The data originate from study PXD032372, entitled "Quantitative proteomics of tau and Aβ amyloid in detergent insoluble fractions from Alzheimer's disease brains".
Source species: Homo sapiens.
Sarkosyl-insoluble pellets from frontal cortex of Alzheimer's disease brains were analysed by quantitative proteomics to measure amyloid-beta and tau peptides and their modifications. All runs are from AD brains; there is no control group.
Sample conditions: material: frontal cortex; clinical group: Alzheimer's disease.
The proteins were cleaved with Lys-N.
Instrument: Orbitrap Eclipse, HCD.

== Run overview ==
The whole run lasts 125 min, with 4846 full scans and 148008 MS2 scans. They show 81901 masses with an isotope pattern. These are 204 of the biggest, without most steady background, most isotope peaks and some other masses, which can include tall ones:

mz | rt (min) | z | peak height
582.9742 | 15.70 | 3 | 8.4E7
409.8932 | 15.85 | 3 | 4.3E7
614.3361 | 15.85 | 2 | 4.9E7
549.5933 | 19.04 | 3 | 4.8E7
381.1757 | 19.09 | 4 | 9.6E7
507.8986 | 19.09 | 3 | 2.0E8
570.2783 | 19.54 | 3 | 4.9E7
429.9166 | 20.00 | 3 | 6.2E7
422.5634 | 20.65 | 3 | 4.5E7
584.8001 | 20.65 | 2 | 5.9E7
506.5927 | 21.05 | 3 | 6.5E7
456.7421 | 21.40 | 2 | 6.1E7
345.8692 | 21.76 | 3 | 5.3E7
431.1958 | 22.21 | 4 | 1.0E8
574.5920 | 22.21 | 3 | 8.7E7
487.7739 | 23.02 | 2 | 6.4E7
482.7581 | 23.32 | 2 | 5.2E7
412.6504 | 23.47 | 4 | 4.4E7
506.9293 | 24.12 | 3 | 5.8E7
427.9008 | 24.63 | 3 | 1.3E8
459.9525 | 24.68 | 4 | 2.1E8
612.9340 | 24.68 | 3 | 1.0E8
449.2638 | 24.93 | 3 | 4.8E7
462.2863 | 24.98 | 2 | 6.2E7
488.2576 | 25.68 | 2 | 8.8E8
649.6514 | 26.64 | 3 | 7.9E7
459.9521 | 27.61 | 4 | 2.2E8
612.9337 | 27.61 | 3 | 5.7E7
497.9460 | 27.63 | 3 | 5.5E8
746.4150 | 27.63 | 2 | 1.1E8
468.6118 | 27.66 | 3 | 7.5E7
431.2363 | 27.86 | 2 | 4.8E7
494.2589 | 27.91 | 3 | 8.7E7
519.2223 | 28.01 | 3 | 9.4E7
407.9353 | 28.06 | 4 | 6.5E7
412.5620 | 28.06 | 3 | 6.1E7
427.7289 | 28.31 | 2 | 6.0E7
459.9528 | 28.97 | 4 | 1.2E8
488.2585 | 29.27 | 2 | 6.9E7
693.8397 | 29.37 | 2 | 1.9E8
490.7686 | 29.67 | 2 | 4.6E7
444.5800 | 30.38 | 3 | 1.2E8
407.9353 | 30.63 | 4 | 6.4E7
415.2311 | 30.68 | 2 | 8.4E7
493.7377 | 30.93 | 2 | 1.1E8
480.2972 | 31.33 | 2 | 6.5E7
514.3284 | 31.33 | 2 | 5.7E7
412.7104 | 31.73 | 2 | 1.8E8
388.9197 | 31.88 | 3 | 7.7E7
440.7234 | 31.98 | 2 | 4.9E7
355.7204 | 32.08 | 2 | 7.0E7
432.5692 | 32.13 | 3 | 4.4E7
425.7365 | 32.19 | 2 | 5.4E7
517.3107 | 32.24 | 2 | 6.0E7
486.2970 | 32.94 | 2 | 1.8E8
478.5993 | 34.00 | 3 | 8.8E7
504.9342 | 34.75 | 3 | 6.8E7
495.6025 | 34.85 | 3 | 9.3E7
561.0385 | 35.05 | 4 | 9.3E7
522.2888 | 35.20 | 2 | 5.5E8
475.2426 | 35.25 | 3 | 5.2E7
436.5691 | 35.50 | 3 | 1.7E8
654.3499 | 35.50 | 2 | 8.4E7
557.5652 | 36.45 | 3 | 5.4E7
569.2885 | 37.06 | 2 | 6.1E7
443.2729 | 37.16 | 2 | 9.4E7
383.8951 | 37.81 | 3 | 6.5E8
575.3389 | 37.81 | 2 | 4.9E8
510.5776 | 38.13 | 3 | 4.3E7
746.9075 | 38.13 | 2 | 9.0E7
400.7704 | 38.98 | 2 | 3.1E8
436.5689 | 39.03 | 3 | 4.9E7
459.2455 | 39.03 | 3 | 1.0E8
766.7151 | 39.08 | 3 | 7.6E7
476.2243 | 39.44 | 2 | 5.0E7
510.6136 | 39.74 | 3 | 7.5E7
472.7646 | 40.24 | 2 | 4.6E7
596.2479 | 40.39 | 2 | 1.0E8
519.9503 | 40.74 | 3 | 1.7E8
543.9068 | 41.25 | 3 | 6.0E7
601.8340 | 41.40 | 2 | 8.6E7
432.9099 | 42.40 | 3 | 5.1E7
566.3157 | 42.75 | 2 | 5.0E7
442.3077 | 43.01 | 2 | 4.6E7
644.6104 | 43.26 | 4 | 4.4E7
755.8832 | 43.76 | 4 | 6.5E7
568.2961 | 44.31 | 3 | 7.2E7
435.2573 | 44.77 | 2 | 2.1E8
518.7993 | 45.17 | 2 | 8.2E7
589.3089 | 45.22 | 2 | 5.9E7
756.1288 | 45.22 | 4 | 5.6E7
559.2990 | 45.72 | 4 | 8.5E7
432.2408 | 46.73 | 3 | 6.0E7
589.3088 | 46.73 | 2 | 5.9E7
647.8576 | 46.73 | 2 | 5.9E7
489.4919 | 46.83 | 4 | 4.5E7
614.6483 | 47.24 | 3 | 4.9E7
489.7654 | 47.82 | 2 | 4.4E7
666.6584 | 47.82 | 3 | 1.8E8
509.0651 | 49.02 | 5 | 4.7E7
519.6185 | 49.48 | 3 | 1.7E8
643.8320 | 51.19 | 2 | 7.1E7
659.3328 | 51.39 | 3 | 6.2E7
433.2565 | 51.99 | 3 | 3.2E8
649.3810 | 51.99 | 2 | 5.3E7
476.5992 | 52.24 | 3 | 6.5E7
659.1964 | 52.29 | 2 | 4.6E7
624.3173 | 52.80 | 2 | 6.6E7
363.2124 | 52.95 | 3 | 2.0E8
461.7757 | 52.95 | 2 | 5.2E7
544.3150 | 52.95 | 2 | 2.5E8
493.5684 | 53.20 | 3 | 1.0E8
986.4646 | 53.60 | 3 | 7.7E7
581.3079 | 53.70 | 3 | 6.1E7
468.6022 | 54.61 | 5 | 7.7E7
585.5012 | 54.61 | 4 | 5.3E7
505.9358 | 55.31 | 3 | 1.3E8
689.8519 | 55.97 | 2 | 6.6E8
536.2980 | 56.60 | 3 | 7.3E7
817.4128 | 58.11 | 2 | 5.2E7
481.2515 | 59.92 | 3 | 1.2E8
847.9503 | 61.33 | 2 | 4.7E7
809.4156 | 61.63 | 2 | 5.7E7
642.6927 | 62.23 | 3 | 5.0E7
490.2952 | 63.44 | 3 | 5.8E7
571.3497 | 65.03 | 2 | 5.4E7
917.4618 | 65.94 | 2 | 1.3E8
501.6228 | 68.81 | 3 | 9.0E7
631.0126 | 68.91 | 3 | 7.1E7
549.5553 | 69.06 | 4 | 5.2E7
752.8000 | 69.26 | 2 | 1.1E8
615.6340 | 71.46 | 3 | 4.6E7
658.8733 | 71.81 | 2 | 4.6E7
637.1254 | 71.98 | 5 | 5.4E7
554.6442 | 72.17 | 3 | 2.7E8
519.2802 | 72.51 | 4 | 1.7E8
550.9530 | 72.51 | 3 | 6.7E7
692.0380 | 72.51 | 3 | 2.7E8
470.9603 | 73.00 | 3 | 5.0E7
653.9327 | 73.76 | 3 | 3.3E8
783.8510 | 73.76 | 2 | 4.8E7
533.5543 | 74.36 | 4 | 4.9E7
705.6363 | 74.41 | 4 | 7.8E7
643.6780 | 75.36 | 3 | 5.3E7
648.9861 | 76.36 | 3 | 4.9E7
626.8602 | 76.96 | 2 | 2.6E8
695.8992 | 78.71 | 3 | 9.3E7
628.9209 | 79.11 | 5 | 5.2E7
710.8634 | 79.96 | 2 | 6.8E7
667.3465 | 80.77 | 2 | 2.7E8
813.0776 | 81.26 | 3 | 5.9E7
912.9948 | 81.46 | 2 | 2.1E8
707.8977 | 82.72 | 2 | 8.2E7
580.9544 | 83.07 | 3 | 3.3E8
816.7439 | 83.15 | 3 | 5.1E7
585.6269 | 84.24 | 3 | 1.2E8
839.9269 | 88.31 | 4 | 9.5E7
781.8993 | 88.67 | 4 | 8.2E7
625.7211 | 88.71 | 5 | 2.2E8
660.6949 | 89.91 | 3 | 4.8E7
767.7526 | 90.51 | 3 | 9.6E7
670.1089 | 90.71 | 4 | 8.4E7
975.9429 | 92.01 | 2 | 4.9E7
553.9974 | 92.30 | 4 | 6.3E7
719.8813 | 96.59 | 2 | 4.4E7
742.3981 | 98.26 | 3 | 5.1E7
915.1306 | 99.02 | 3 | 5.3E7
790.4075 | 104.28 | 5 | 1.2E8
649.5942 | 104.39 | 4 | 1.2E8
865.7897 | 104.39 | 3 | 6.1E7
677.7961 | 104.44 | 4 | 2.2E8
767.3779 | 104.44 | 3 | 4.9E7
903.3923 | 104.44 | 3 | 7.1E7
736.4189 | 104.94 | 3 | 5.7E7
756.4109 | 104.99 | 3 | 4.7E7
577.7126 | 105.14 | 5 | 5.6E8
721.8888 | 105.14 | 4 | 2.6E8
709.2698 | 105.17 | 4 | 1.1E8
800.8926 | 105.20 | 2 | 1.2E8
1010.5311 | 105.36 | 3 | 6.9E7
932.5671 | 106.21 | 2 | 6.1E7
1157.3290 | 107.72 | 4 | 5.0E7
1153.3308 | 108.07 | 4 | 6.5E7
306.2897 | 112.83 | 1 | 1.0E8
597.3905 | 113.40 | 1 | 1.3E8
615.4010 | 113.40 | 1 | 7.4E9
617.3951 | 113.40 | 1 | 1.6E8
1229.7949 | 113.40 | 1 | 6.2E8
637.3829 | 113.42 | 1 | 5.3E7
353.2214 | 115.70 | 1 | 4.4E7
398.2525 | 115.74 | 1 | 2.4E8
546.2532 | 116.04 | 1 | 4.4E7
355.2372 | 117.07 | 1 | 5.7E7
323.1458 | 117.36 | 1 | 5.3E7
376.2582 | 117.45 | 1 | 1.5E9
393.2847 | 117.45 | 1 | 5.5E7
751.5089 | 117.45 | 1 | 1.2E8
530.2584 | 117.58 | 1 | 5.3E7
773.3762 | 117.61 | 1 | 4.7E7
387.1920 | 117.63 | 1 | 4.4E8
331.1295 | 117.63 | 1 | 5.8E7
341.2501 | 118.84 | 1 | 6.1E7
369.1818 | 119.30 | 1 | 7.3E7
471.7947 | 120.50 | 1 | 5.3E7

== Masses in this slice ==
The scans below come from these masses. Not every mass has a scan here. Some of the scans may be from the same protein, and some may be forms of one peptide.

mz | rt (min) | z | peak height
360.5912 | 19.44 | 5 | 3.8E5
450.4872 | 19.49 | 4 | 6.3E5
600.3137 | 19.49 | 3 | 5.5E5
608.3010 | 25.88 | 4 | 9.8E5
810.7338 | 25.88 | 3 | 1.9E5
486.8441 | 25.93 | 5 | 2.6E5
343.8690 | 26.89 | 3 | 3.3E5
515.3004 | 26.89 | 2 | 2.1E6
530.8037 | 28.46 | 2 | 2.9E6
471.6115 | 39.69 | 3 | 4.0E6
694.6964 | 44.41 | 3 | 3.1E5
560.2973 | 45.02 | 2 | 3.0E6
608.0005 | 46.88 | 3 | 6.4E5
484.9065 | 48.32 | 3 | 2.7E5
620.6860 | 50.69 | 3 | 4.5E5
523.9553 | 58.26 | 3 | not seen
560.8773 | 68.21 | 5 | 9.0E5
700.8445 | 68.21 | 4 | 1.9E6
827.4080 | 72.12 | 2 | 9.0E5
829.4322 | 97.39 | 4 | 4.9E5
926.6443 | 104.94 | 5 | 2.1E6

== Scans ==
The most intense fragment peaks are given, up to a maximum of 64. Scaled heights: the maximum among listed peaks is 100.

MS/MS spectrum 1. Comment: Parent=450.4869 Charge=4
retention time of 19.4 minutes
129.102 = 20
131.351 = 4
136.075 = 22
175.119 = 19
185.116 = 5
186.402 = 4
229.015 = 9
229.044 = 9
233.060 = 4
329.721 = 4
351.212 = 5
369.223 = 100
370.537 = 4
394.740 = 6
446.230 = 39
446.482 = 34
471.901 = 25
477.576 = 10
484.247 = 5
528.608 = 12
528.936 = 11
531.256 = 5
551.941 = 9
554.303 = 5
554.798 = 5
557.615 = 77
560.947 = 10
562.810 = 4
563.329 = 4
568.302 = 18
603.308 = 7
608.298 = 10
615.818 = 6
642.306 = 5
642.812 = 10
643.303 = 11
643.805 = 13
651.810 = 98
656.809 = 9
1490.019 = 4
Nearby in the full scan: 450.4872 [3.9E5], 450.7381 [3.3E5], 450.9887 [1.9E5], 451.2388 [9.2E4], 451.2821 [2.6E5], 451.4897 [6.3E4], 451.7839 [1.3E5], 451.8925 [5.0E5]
Candidate: KSSRAEVRTHYDPPR (very likely)
Peak annotations: y(1) (175.119), y(3) (369.223), y(3)²⁺ (185.116), y(4) (484.247), y(13)³⁺ (528.608), y(14)³⁺ (557.615), b(12)³⁺ (477.576), y(3)-H2O (351.212), b(10)-NH3²⁺ (568.302), precursor-NH3⁴⁺ (446.230), Imm-Y (136.075), precursor-NH3⁴⁺ M+1 (446.482)

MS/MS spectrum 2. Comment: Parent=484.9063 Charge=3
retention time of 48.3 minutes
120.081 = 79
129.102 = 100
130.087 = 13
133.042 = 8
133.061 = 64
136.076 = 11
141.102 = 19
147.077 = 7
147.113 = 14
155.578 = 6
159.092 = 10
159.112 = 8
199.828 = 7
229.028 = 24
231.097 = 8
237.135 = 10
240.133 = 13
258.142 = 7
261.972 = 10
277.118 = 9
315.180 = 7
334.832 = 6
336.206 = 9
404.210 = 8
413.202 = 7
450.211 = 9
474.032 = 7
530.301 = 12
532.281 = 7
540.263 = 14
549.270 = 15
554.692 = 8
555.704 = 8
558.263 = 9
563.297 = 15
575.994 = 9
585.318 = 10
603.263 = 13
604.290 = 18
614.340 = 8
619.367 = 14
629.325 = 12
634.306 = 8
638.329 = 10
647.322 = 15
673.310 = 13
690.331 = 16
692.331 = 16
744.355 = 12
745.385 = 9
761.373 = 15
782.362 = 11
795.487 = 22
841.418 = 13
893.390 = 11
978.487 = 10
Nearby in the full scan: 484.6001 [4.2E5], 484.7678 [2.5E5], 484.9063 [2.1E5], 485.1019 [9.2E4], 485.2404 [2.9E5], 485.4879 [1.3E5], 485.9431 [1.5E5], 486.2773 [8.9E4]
Candidate: KWTFEAC[Carbamidomethyl]RQIN (near certain)
Peak annotations: y(1) (133.061), y(4) (530.301), y(5) (690.331), y(6) (761.373), b(2) (315.180), b(4) (563.297), b(5) (692.331), b(8)²⁺ (540.263), b(9)²⁺ (604.290), y(5)-NH3 (673.310), y(6)-NH3 (744.355), Imm-F (120.081), Imm-C(cam) (133.042), Imm-W (159.092)

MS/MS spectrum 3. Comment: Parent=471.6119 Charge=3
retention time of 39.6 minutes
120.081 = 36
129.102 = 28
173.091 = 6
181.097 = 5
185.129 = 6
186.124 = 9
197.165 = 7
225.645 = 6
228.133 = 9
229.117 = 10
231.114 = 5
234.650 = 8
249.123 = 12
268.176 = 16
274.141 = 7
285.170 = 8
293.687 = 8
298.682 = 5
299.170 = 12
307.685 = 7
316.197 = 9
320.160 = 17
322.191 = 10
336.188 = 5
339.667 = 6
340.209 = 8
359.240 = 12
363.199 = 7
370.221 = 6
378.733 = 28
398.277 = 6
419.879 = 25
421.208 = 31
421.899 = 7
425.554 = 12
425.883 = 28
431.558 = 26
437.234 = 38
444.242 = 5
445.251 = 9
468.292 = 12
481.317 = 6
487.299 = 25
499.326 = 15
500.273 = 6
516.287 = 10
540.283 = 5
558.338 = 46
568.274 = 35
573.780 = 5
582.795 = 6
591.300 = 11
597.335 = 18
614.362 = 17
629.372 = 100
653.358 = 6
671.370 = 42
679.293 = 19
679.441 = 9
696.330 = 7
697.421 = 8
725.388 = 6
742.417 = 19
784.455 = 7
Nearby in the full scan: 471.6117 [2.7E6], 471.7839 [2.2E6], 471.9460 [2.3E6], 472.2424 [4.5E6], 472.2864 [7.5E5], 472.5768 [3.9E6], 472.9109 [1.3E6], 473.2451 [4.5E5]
Candidate: KKEGDLIAAQARL (near certain)
Peak annotations: y(3) (359.240), y(4) (487.299), y(5) (558.338), y(6) (629.372), b(2)²⁺ (129.102), b(6) (671.370), b(6)²⁺ (336.188), b(7) (784.455), b(6)-H2O (653.358)

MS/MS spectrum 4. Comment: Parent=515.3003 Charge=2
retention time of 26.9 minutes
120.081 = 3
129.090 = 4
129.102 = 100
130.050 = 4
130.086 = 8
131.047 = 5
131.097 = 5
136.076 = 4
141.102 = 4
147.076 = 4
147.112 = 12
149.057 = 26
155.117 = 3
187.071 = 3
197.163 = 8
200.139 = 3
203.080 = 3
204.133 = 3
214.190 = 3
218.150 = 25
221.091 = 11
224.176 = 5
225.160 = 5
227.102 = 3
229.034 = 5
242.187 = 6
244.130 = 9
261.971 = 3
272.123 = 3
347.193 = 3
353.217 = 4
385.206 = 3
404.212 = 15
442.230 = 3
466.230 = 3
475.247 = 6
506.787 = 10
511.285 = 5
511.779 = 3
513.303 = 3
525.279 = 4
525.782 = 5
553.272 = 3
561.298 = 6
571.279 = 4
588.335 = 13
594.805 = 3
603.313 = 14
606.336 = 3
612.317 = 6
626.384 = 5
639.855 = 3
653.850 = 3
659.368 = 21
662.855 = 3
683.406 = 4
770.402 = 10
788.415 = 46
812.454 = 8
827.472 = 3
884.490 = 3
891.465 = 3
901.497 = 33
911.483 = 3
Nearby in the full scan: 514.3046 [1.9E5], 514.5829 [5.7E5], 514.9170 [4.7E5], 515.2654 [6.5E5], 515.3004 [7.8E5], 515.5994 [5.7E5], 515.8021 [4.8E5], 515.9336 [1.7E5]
Candidate: KLEAALGEAK (near certain)
Peak annotations: y(1) (147.112), y(2) (218.150), y(3) (347.193), y(4) (404.212), y(6) (588.335), y(7) (659.368), y(8) (788.415), y(9) (901.497), b(2) (242.187), b(5) (513.303), b(6) (626.384), b(7) (683.406), b(8) (812.454), y(1)-H2O (129.102), y(1)-NH3 (130.086), y(2)-H2O (200.139), y(8)-H2O (770.402), b(2)-H2O (224.176), b(2)-NH3 (225.160), b(3)-H2O (353.217), a(2) (214.190), precursor-NH3²⁺ (506.787), GE internal (187.071), EAA internal (272.123), LEAA internal (385.206)

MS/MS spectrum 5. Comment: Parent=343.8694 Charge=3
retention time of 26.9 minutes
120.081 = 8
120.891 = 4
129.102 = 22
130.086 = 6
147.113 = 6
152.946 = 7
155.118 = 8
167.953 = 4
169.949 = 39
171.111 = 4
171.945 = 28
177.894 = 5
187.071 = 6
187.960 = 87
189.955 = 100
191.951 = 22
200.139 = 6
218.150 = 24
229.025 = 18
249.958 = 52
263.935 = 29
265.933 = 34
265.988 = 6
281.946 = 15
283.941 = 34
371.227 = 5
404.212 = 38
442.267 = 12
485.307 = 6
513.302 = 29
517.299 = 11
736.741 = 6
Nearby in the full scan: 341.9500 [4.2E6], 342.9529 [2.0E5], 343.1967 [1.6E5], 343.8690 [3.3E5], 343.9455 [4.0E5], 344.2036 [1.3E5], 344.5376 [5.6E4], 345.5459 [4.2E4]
Same neutral mass as scan 4, in a different charge state and at about the same time. The peaks in common include scan 4's b(5), y(1), y(2) and y(4).
Candidate: KLEAALGEAK (near certain)
Peak annotations: y(1) (147.113), y(2) (218.150), y(4) (404.212), y(5) (517.299), b(3) (371.227), b(4) (442.267), b(5) (513.302), y(1)-H2O (129.102), y(1)-NH3 (130.086), y(2)-H2O (200.139), a(5) (485.307)

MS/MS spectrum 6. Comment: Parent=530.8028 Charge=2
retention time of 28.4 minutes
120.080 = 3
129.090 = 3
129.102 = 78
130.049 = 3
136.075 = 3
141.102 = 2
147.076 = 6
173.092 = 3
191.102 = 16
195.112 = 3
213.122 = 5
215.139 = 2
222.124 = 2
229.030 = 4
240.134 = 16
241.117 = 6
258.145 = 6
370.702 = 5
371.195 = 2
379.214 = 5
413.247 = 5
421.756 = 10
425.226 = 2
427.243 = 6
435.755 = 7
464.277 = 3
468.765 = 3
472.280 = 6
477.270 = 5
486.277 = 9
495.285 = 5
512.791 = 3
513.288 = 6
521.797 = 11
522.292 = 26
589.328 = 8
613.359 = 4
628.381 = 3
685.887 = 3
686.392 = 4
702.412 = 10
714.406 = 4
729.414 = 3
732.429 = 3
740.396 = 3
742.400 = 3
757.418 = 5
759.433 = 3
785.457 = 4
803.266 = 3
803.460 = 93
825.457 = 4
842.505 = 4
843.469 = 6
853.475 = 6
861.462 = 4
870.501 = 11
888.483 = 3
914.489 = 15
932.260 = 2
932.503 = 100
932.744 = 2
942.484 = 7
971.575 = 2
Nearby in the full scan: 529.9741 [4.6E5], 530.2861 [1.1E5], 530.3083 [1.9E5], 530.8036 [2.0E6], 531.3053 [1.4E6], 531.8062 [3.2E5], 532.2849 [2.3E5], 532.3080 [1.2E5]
Candidate: KETIRELTA (near certain)
Peak annotations: y(2) (191.102), y(5) (589.328), y(6) (702.412), y(7) (803.460), y(8) (932.503), b(2) (258.145), b(4) (472.280), b(5) (628.381), b(6) (757.418), b(6)²⁺ (379.214), b(7) (870.501), b(7)²⁺ (435.755), b(8)²⁺ (486.277), y(2)-H2O (173.092), y(7)-H2O (785.457), y(8)-H2O (914.489), b(2)-H2O (240.134), b(2)-NH3 (241.117), b(6)-NH3 (740.396), b(6)-NH3²⁺ (370.702), b(7)-NH3 (853.475), b(7)-NH3²⁺ (427.243), b(8)-H2O²⁺ (477.270), a(7) (842.505), precursor-H2O²⁺ (521.797), precursor-NH3²⁺ (522.292), TI internal (215.139)

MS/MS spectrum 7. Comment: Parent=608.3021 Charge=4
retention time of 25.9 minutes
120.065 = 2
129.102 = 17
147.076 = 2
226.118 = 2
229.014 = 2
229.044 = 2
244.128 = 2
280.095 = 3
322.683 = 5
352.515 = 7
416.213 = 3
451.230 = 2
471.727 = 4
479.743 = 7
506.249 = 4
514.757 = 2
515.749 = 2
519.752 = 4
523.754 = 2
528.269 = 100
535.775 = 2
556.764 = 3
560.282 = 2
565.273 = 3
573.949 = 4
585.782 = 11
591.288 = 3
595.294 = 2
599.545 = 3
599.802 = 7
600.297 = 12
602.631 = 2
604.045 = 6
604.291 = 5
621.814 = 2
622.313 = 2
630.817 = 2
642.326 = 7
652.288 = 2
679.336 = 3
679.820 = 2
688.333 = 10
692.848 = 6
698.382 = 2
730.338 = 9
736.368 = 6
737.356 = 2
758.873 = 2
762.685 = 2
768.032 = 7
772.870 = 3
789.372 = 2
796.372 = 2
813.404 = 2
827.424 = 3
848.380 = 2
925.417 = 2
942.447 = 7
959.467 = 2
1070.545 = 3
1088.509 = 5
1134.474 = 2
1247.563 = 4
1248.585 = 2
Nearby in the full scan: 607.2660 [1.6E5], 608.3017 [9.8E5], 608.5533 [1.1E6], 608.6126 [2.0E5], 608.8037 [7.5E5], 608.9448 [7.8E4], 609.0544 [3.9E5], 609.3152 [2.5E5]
Candidate: KLGRC[Carbamidomethyl]ESQSTLDPGAGEARAGGGR (very likely)
Peak annotations: y(7)²⁺ (322.683), y(10)²⁺ (451.230), y(11)²⁺ (479.743), y(12)²⁺ (528.269), y(12)³⁺ (352.515), y(13)²⁺ (585.782), y(14)²⁺ (642.326), y(15)²⁺ (692.848), y(16)²⁺ (736.368), y(22)³⁺ (730.338), y(23)³⁺ (768.032), b(7)²⁺ (416.213), b(8) (959.467), b(9)²⁺ (523.754), b(11)²⁺ (630.817), b(12)²⁺ (688.333), y(12)-NH3²⁺ (519.752), b(7)-H2O (813.404), b(8)-NH3 (942.447), b(8)-NH3²⁺ (471.727), b(9)-H2O²⁺ (514.757), b(10)-H2O²⁺ (565.273), b(11)-H2O²⁺ (621.814), b(11)-NH3²⁺ (622.313), b(12)-H2O²⁺ (679.336), b(12)-NH3²⁺ (679.820), precursor-NH3⁴⁺ (604.045), PGA internal (226.118), precursor-NH3⁴⁺ M+1 (604.291)

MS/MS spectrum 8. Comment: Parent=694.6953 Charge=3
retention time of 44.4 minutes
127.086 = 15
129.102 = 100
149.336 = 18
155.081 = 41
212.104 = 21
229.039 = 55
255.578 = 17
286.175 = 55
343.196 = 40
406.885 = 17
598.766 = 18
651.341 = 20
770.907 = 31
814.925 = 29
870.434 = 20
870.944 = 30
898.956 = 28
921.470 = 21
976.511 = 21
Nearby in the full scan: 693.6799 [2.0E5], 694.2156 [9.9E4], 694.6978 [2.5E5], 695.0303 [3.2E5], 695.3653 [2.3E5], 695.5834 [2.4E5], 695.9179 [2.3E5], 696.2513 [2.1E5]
Candidate: KVAVTEGC[Carbamidomethyl]QPSRVQAQGPGL (toss-up)
Peak annotations: y(3) (286.175), y(4) (343.196), b(17)²⁺ (898.956), GPG internal (212.104)

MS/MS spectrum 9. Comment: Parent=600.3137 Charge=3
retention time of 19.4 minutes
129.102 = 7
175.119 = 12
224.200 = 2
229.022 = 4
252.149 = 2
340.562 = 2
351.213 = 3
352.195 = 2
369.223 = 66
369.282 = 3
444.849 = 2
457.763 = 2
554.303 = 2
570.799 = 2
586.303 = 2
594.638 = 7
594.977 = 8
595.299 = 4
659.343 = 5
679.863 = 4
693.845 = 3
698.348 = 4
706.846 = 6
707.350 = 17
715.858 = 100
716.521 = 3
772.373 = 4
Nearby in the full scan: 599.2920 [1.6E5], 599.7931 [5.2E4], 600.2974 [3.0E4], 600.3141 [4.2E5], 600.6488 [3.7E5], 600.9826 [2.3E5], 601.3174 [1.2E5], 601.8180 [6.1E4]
Candidate: KSSRAEVRTHYDPPR (very likely)
Peak annotations: y(1) (175.119), y(3) (369.223), y(9)²⁺ (570.799), b(6) (659.343), b(8)²⁺ (457.763), b(12)²⁺ (715.858), y(3)-H2O (351.213), y(3)-NH3 (352.195), b(12)-H2O²⁺ (706.846), b(12)-NH3²⁺ (707.350), precursor-NH3³⁺ (594.638), precursor-NH3³⁺ M+1 (594.977)

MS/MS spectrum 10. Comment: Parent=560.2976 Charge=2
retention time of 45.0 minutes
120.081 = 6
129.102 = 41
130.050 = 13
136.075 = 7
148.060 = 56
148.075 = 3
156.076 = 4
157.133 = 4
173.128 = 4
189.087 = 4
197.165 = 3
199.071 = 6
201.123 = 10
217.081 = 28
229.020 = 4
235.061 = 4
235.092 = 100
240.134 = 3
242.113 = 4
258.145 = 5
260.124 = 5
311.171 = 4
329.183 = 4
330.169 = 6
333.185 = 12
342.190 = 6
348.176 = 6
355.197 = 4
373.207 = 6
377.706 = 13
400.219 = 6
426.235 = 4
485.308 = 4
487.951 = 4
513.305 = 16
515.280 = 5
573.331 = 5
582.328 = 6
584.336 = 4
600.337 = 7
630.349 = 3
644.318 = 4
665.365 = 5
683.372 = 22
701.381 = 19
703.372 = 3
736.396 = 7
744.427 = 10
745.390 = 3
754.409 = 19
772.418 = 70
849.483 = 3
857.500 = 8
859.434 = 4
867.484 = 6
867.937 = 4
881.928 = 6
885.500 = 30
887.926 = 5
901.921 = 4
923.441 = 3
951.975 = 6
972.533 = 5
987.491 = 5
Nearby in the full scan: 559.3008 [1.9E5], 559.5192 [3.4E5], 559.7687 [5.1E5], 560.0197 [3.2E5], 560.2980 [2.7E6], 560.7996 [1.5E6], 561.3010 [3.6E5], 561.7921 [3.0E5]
Candidate: KEAALSTALSE (near certain)
Peak annotations: y(1) (148.060), y(2) (235.092), y(3) (348.176), b(2) (258.145), b(3) (329.183), b(4) (400.219), b(5) (513.305), b(6) (600.337), b(7) (701.381), b(8) (772.418), b(9) (885.500), b(10) (972.533), y(1)-H2O (130.050), y(2)-H2O (217.081), y(3)-H2O (330.169), b(2)-H2O (240.134), b(3)-H2O (311.171), b(6)-H2O (582.328), b(7)-H2O (683.372), b(7)-H2O²⁺ (342.190), b(8)-H2O (754.409), b(8)-H2O²⁺ (377.706), b(9)-H2O (867.484), a(5) (485.308), a(8) (744.427), LS-CO internal (173.128), ST internal (189.087), LS internal (201.123), STA-H2O internal (242.113), STA internal (260.124), ALST internal (373.207)

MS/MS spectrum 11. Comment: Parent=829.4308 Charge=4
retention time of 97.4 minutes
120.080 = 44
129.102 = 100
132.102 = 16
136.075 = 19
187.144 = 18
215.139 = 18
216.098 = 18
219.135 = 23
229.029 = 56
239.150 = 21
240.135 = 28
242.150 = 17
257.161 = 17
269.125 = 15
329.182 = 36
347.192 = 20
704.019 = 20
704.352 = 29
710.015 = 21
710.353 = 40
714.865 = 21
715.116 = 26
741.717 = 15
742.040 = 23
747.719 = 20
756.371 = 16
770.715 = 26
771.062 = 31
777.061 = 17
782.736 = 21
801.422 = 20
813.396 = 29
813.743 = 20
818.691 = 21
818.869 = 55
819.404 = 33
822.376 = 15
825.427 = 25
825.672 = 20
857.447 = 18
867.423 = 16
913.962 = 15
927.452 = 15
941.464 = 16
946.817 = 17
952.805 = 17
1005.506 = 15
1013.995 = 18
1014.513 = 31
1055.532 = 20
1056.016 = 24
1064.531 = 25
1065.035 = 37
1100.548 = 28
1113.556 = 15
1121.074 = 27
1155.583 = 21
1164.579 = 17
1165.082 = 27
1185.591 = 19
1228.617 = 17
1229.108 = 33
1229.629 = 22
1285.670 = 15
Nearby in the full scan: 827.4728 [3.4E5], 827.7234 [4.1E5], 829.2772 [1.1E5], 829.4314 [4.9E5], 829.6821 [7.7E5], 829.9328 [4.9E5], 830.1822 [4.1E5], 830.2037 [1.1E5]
Candidate: KQPGSGKNTMGDLSRTPAAETLSQLGQTLQSL (very likely)
Peak annotations: y(1) (132.102), y(2) (219.135), y(3) (347.192), b(2) (257.161), b(18)²⁺ (913.962), b(20)²⁺ (1013.995), b(21)²⁺ (1064.531), b(21)³⁺ (710.015), b(22)²⁺ (1121.074), b(22)³⁺ (747.719), b(23)²⁺ (1164.579), b(24)²⁺ (1228.617), b(24)³⁺ (819.404), y(3)-H2O (329.182), b(2)-H2O (239.150), b(2)-NH3 (240.135), b(2)-H2O²⁺ (120.080), b(20)-NH3²⁺ (1005.506), b(21)-H2O²⁺ (1055.532), b(21)-NH3²⁺ (1056.016), b(23)-H2O²⁺ (1155.583), b(21)³⁺ M+1 (710.353), b(21)²⁺ M+1 (1065.035), b(23)²⁺ M+1 (1165.082), b(24)²⁺ M+1 (1229.108)

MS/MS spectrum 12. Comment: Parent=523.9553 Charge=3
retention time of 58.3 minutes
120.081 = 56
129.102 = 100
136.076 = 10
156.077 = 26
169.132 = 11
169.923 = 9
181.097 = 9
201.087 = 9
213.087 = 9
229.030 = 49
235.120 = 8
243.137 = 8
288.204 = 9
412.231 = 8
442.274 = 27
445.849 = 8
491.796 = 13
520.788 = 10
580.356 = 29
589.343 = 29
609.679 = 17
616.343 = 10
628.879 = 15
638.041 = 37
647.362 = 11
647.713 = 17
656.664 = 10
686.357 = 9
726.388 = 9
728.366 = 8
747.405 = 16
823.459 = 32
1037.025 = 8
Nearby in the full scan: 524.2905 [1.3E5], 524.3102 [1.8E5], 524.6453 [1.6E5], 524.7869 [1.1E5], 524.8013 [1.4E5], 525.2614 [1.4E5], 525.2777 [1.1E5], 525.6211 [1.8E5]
Candidate: KYGGELVPHFPARV (toss-up)
Peak annotations: y(4) (442.274), y(5) (589.343), y(7) (823.459), y(7)²⁺ (412.231), b(7) (747.405), Imm-F (120.081), Imm-Y (136.076)

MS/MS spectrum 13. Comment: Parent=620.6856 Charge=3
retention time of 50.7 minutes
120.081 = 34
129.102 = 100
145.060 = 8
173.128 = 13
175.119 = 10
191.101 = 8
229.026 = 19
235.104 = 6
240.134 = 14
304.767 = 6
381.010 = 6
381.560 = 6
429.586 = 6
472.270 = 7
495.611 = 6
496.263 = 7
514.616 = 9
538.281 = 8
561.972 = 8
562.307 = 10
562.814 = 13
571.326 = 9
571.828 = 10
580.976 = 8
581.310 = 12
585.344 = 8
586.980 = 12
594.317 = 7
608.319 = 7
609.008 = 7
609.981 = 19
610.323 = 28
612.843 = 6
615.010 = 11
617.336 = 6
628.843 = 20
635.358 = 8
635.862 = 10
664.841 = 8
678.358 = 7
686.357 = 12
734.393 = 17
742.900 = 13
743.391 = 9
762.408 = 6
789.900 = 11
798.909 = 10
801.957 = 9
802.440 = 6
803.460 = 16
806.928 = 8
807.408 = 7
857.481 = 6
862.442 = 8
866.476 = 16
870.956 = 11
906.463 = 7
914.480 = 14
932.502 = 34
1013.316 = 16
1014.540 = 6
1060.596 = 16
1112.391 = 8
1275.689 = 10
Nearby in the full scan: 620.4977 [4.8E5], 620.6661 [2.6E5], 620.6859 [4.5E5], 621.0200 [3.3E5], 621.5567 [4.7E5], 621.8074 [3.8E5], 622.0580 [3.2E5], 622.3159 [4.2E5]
Relative to scan 6, this peptide measures about 799.44 Da heavier. Recurring here: that scan's b(4), y(2), y(7) and y(8).
Candidate: KETILSQKETIRELTA (near certain)
Peak annotations: y(2) (191.101), y(7) (803.460), y(8) (932.502), y(9) (1060.596), y(11) (1275.689), y(14)²⁺ (801.957), y(15)²⁺ (866.476), b(4) (472.270), b(2)-H2O (240.134), precursor-NH3³⁺ (615.010)

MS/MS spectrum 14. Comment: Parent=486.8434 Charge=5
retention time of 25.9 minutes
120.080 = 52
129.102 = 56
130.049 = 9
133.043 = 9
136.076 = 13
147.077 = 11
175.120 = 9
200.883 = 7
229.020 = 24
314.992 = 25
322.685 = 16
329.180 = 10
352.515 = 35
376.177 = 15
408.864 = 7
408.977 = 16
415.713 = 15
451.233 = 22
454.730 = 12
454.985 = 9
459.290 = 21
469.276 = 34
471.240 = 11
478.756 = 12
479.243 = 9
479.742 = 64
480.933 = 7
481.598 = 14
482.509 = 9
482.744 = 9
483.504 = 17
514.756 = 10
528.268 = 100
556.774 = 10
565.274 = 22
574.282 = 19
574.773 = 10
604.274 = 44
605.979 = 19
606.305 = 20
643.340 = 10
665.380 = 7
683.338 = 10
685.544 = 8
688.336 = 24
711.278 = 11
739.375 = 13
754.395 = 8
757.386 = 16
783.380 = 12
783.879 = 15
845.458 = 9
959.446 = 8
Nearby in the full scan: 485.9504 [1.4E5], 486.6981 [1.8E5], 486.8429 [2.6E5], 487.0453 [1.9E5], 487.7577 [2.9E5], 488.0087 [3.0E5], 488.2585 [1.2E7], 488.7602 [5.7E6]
Same neutral mass as scan 7, at another charge and at about the same time. Recurring here: scan 7's b(12)²⁺, y(7)²⁺, y(10)²⁺, y(11)²⁺, y(12)²⁺ and y(12)³⁺.
Candidate: KLGRC[Carbamidomethyl]ESQSTLDPGAGEARAGGGR (very likely)
Peak annotations: y(1) (175.120), y(7)²⁺ (322.685), y(9)²⁺ (415.713), y(10)²⁺ (451.233), y(11)²⁺ (479.742), y(12)²⁺ (528.268), y(12)³⁺ (352.515), b(10)²⁺ (574.282), b(12)²⁺ (688.336), b(8)-H2O²⁺ (471.240), b(9)-H2O²⁺ (514.756), b(10)-H2O²⁺ (565.274), Imm-C(cam) (133.043)

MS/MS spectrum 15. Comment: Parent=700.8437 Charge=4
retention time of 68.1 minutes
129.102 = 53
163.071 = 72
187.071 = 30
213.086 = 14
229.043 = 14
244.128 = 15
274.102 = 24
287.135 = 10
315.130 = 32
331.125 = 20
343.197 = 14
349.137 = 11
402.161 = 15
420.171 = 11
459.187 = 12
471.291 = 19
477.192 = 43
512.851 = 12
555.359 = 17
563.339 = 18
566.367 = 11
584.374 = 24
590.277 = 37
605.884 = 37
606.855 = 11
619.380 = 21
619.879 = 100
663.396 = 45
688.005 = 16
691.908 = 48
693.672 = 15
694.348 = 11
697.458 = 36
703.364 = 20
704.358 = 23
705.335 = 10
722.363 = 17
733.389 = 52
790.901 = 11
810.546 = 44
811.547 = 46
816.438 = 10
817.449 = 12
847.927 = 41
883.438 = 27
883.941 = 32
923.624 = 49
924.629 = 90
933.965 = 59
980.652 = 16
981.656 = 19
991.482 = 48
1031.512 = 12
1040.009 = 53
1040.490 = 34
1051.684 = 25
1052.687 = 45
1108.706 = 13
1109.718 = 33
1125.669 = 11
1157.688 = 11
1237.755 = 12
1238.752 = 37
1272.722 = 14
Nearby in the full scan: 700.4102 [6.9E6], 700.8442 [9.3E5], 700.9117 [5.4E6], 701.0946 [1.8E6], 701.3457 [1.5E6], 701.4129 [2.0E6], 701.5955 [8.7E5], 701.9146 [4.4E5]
Candidate: KHTGPNSPDTANDGFVRLRGLPFGC[Carbamidomethyl]S (very likely)
Peak annotations: y(13)²⁺ (733.389), y(14)²⁺ (790.901), y(15)²⁺ (847.927), y(16)²⁺ (883.438), y(17)²⁺ (933.965), y(18)²⁺ (991.482), y(19)²⁺ (1040.009), y(19)³⁺ (693.672), b(7) (722.363), b(7)-H2O (704.358), b(7)-NH3 (705.335), TAN internal (287.135), DTAN internal (402.161), y(16)²⁺ M+1 (883.941)
Likely co-fragmented peptide: KDVKLLLLGAGESG (2+, m/z 700.41): y(2) (163.071), b(2) (244.128), b(3) (343.197), y(4) (349.137), y(5) (420.171), b(4) (471.291), y(6) (477.192), b(5) (584.374), y(7) (590.277), b(6) (697.458), y(8) (703.364), b(7) (810.546), b(8) (923.624), b(9) (980.652), b(10) (1051.684), b(11) (1108.706), b(12) (1237.755)

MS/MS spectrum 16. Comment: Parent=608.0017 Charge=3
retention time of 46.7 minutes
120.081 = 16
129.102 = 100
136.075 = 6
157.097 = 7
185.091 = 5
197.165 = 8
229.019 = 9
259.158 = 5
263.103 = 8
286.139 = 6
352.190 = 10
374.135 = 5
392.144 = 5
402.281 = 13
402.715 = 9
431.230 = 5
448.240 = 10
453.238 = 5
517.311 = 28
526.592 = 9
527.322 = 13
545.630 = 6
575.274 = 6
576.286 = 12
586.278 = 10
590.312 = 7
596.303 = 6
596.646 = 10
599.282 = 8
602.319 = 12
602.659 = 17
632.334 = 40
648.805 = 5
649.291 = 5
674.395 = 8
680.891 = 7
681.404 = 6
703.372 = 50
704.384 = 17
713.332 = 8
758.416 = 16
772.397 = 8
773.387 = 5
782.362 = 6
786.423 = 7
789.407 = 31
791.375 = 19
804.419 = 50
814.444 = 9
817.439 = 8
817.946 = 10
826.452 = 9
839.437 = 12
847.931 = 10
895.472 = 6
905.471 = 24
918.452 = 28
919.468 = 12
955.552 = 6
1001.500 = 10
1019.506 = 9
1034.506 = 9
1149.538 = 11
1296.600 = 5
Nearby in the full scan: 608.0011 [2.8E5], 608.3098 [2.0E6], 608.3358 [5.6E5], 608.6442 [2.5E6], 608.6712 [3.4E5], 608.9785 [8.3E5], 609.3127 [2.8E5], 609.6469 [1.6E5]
Candidate: KRTLEGELHDLRGQVA (very likely)
Peak annotations: y(7) (758.416), y(8) (895.472), y(8)²⁺ (448.240), b(7) (814.444), b(10)²⁺ (590.312), b(14)²⁺ (817.439), precursor-NH3³⁺ (602.319), precursor-NH3³⁺ M+1 (602.659), b(14)²⁺ M+1 (817.946)
Likely co-fragmented peptide: KLGVEFDETTADDRKV (3+, m/z 608.31): y(3) (402.281), y(4) (517.311), b(5) (527.322), y(5) (632.334), y(6) (703.372), y(7) (804.419), y(8) (905.471), b(8) (918.452), b(9) (1019.506), y(9) (1034.506), y(10) (1149.538), y(11) (1296.600)

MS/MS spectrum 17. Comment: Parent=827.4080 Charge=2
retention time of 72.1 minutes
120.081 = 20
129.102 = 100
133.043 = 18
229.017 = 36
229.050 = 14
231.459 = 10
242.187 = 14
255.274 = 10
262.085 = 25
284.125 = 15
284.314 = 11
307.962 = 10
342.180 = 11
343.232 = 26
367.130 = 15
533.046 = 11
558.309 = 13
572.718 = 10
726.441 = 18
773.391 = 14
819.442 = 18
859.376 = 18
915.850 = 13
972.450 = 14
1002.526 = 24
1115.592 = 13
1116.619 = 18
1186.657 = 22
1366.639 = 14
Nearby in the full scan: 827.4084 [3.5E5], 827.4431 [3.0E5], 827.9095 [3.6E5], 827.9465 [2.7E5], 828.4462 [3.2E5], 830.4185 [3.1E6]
Candidate: KLTPGEVYNLATC[Carbamidomethyl]ST (very likely)
Peak annotations: y(3) (367.130), b(2) (242.187), b(3) (343.232), b(9) (1002.526), b(10) (1115.592), b(10)²⁺ (558.309), b(11) (1186.657), PGE internal (284.125), Imm-C(cam) (133.043)

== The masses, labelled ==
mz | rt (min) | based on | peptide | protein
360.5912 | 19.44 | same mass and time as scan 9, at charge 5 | KSSRAEVRTHYDPPR | HNRNPH2 (or a close relative)
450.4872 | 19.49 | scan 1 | KSSRAEVRTHYDPPR | HNRNPH2 (or a close relative)
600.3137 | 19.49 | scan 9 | KSSRAEVRTHYDPPR | HNRNPH2 (or a close relative)
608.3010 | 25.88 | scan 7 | KLGRC[Carbamidomethyl]ESQSTLDPGAGEARAGGGR | NPTX1
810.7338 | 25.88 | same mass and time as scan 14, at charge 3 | KLGRC[Carbamidomethyl]ESQSTLDPGAGEARAGGGR | NPTX1
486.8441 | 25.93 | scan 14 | KLGRC[Carbamidomethyl]ESQSTLDPGAGEARAGGGR | NPTX1
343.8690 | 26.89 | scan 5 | KLEAALGEAK | LMNA
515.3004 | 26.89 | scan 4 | KLEAALGEAK | LMNA
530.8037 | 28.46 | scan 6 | KETIRELTA | NPTX1
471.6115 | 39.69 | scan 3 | KKEGDLIAAQARL | LMNA
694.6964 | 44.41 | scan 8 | KVAVTEGC[Carbamidomethyl]QPSRVQAQGPGL (uncertain) | FLNB, if the peptide is right
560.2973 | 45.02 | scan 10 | KEAALSTALSE | LMNA
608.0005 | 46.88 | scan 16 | KRTLEGELHDLRGQVA | LMNA
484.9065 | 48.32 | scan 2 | KWTFEAC[Carbamidomethyl]RQIN | NPTX1
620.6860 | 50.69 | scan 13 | KETILSQKETIRELTA | NPTX1
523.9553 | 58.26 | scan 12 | KYGGELVPHFPARV (uncertain) | FLNB, if the peptide is right
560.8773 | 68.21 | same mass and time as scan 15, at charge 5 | KHTGPNSPDTANDGFVRLRGLPFGC[Carbamidomethyl]S | HNRNPH2 (or a close relative)
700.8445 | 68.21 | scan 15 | KHTGPNSPDTANDGFVRLRGLPFGC[Carbamidomethyl]S | HNRNPH2 (or a close relative)
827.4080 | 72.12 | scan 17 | KLTPGEVYNLATC[Carbamidomethyl]ST | NPTX1
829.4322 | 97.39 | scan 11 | KQPGSGKNTMGDLSRTPAAETLSQLGQTLQSL | NPTX1
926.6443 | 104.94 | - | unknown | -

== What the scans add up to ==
- Scans 1, 9 and 15: 2 peptides of Heterogeneous nuclear ribonucleoprotein H2 (HNRNPH2, P55795). These scans cover residues 98-123 and 185-199 of its 449 residues. Each could also come from a close relative.
- Scans 2, 6, 7, 11, 13, 14 and 17: 6 peptides of Neuronal pentraxin-1 (NPTX1, Q15818). These scans cover residues 69-140, 385-399 and 422-432 of its 432 residues.
- Scans 3, 4, 5, 10 and 16: 4 peptides of Prelamin-A/C (LMNA, P02545). These scans cover residues 122-134 and 144-180 of its 664 residues.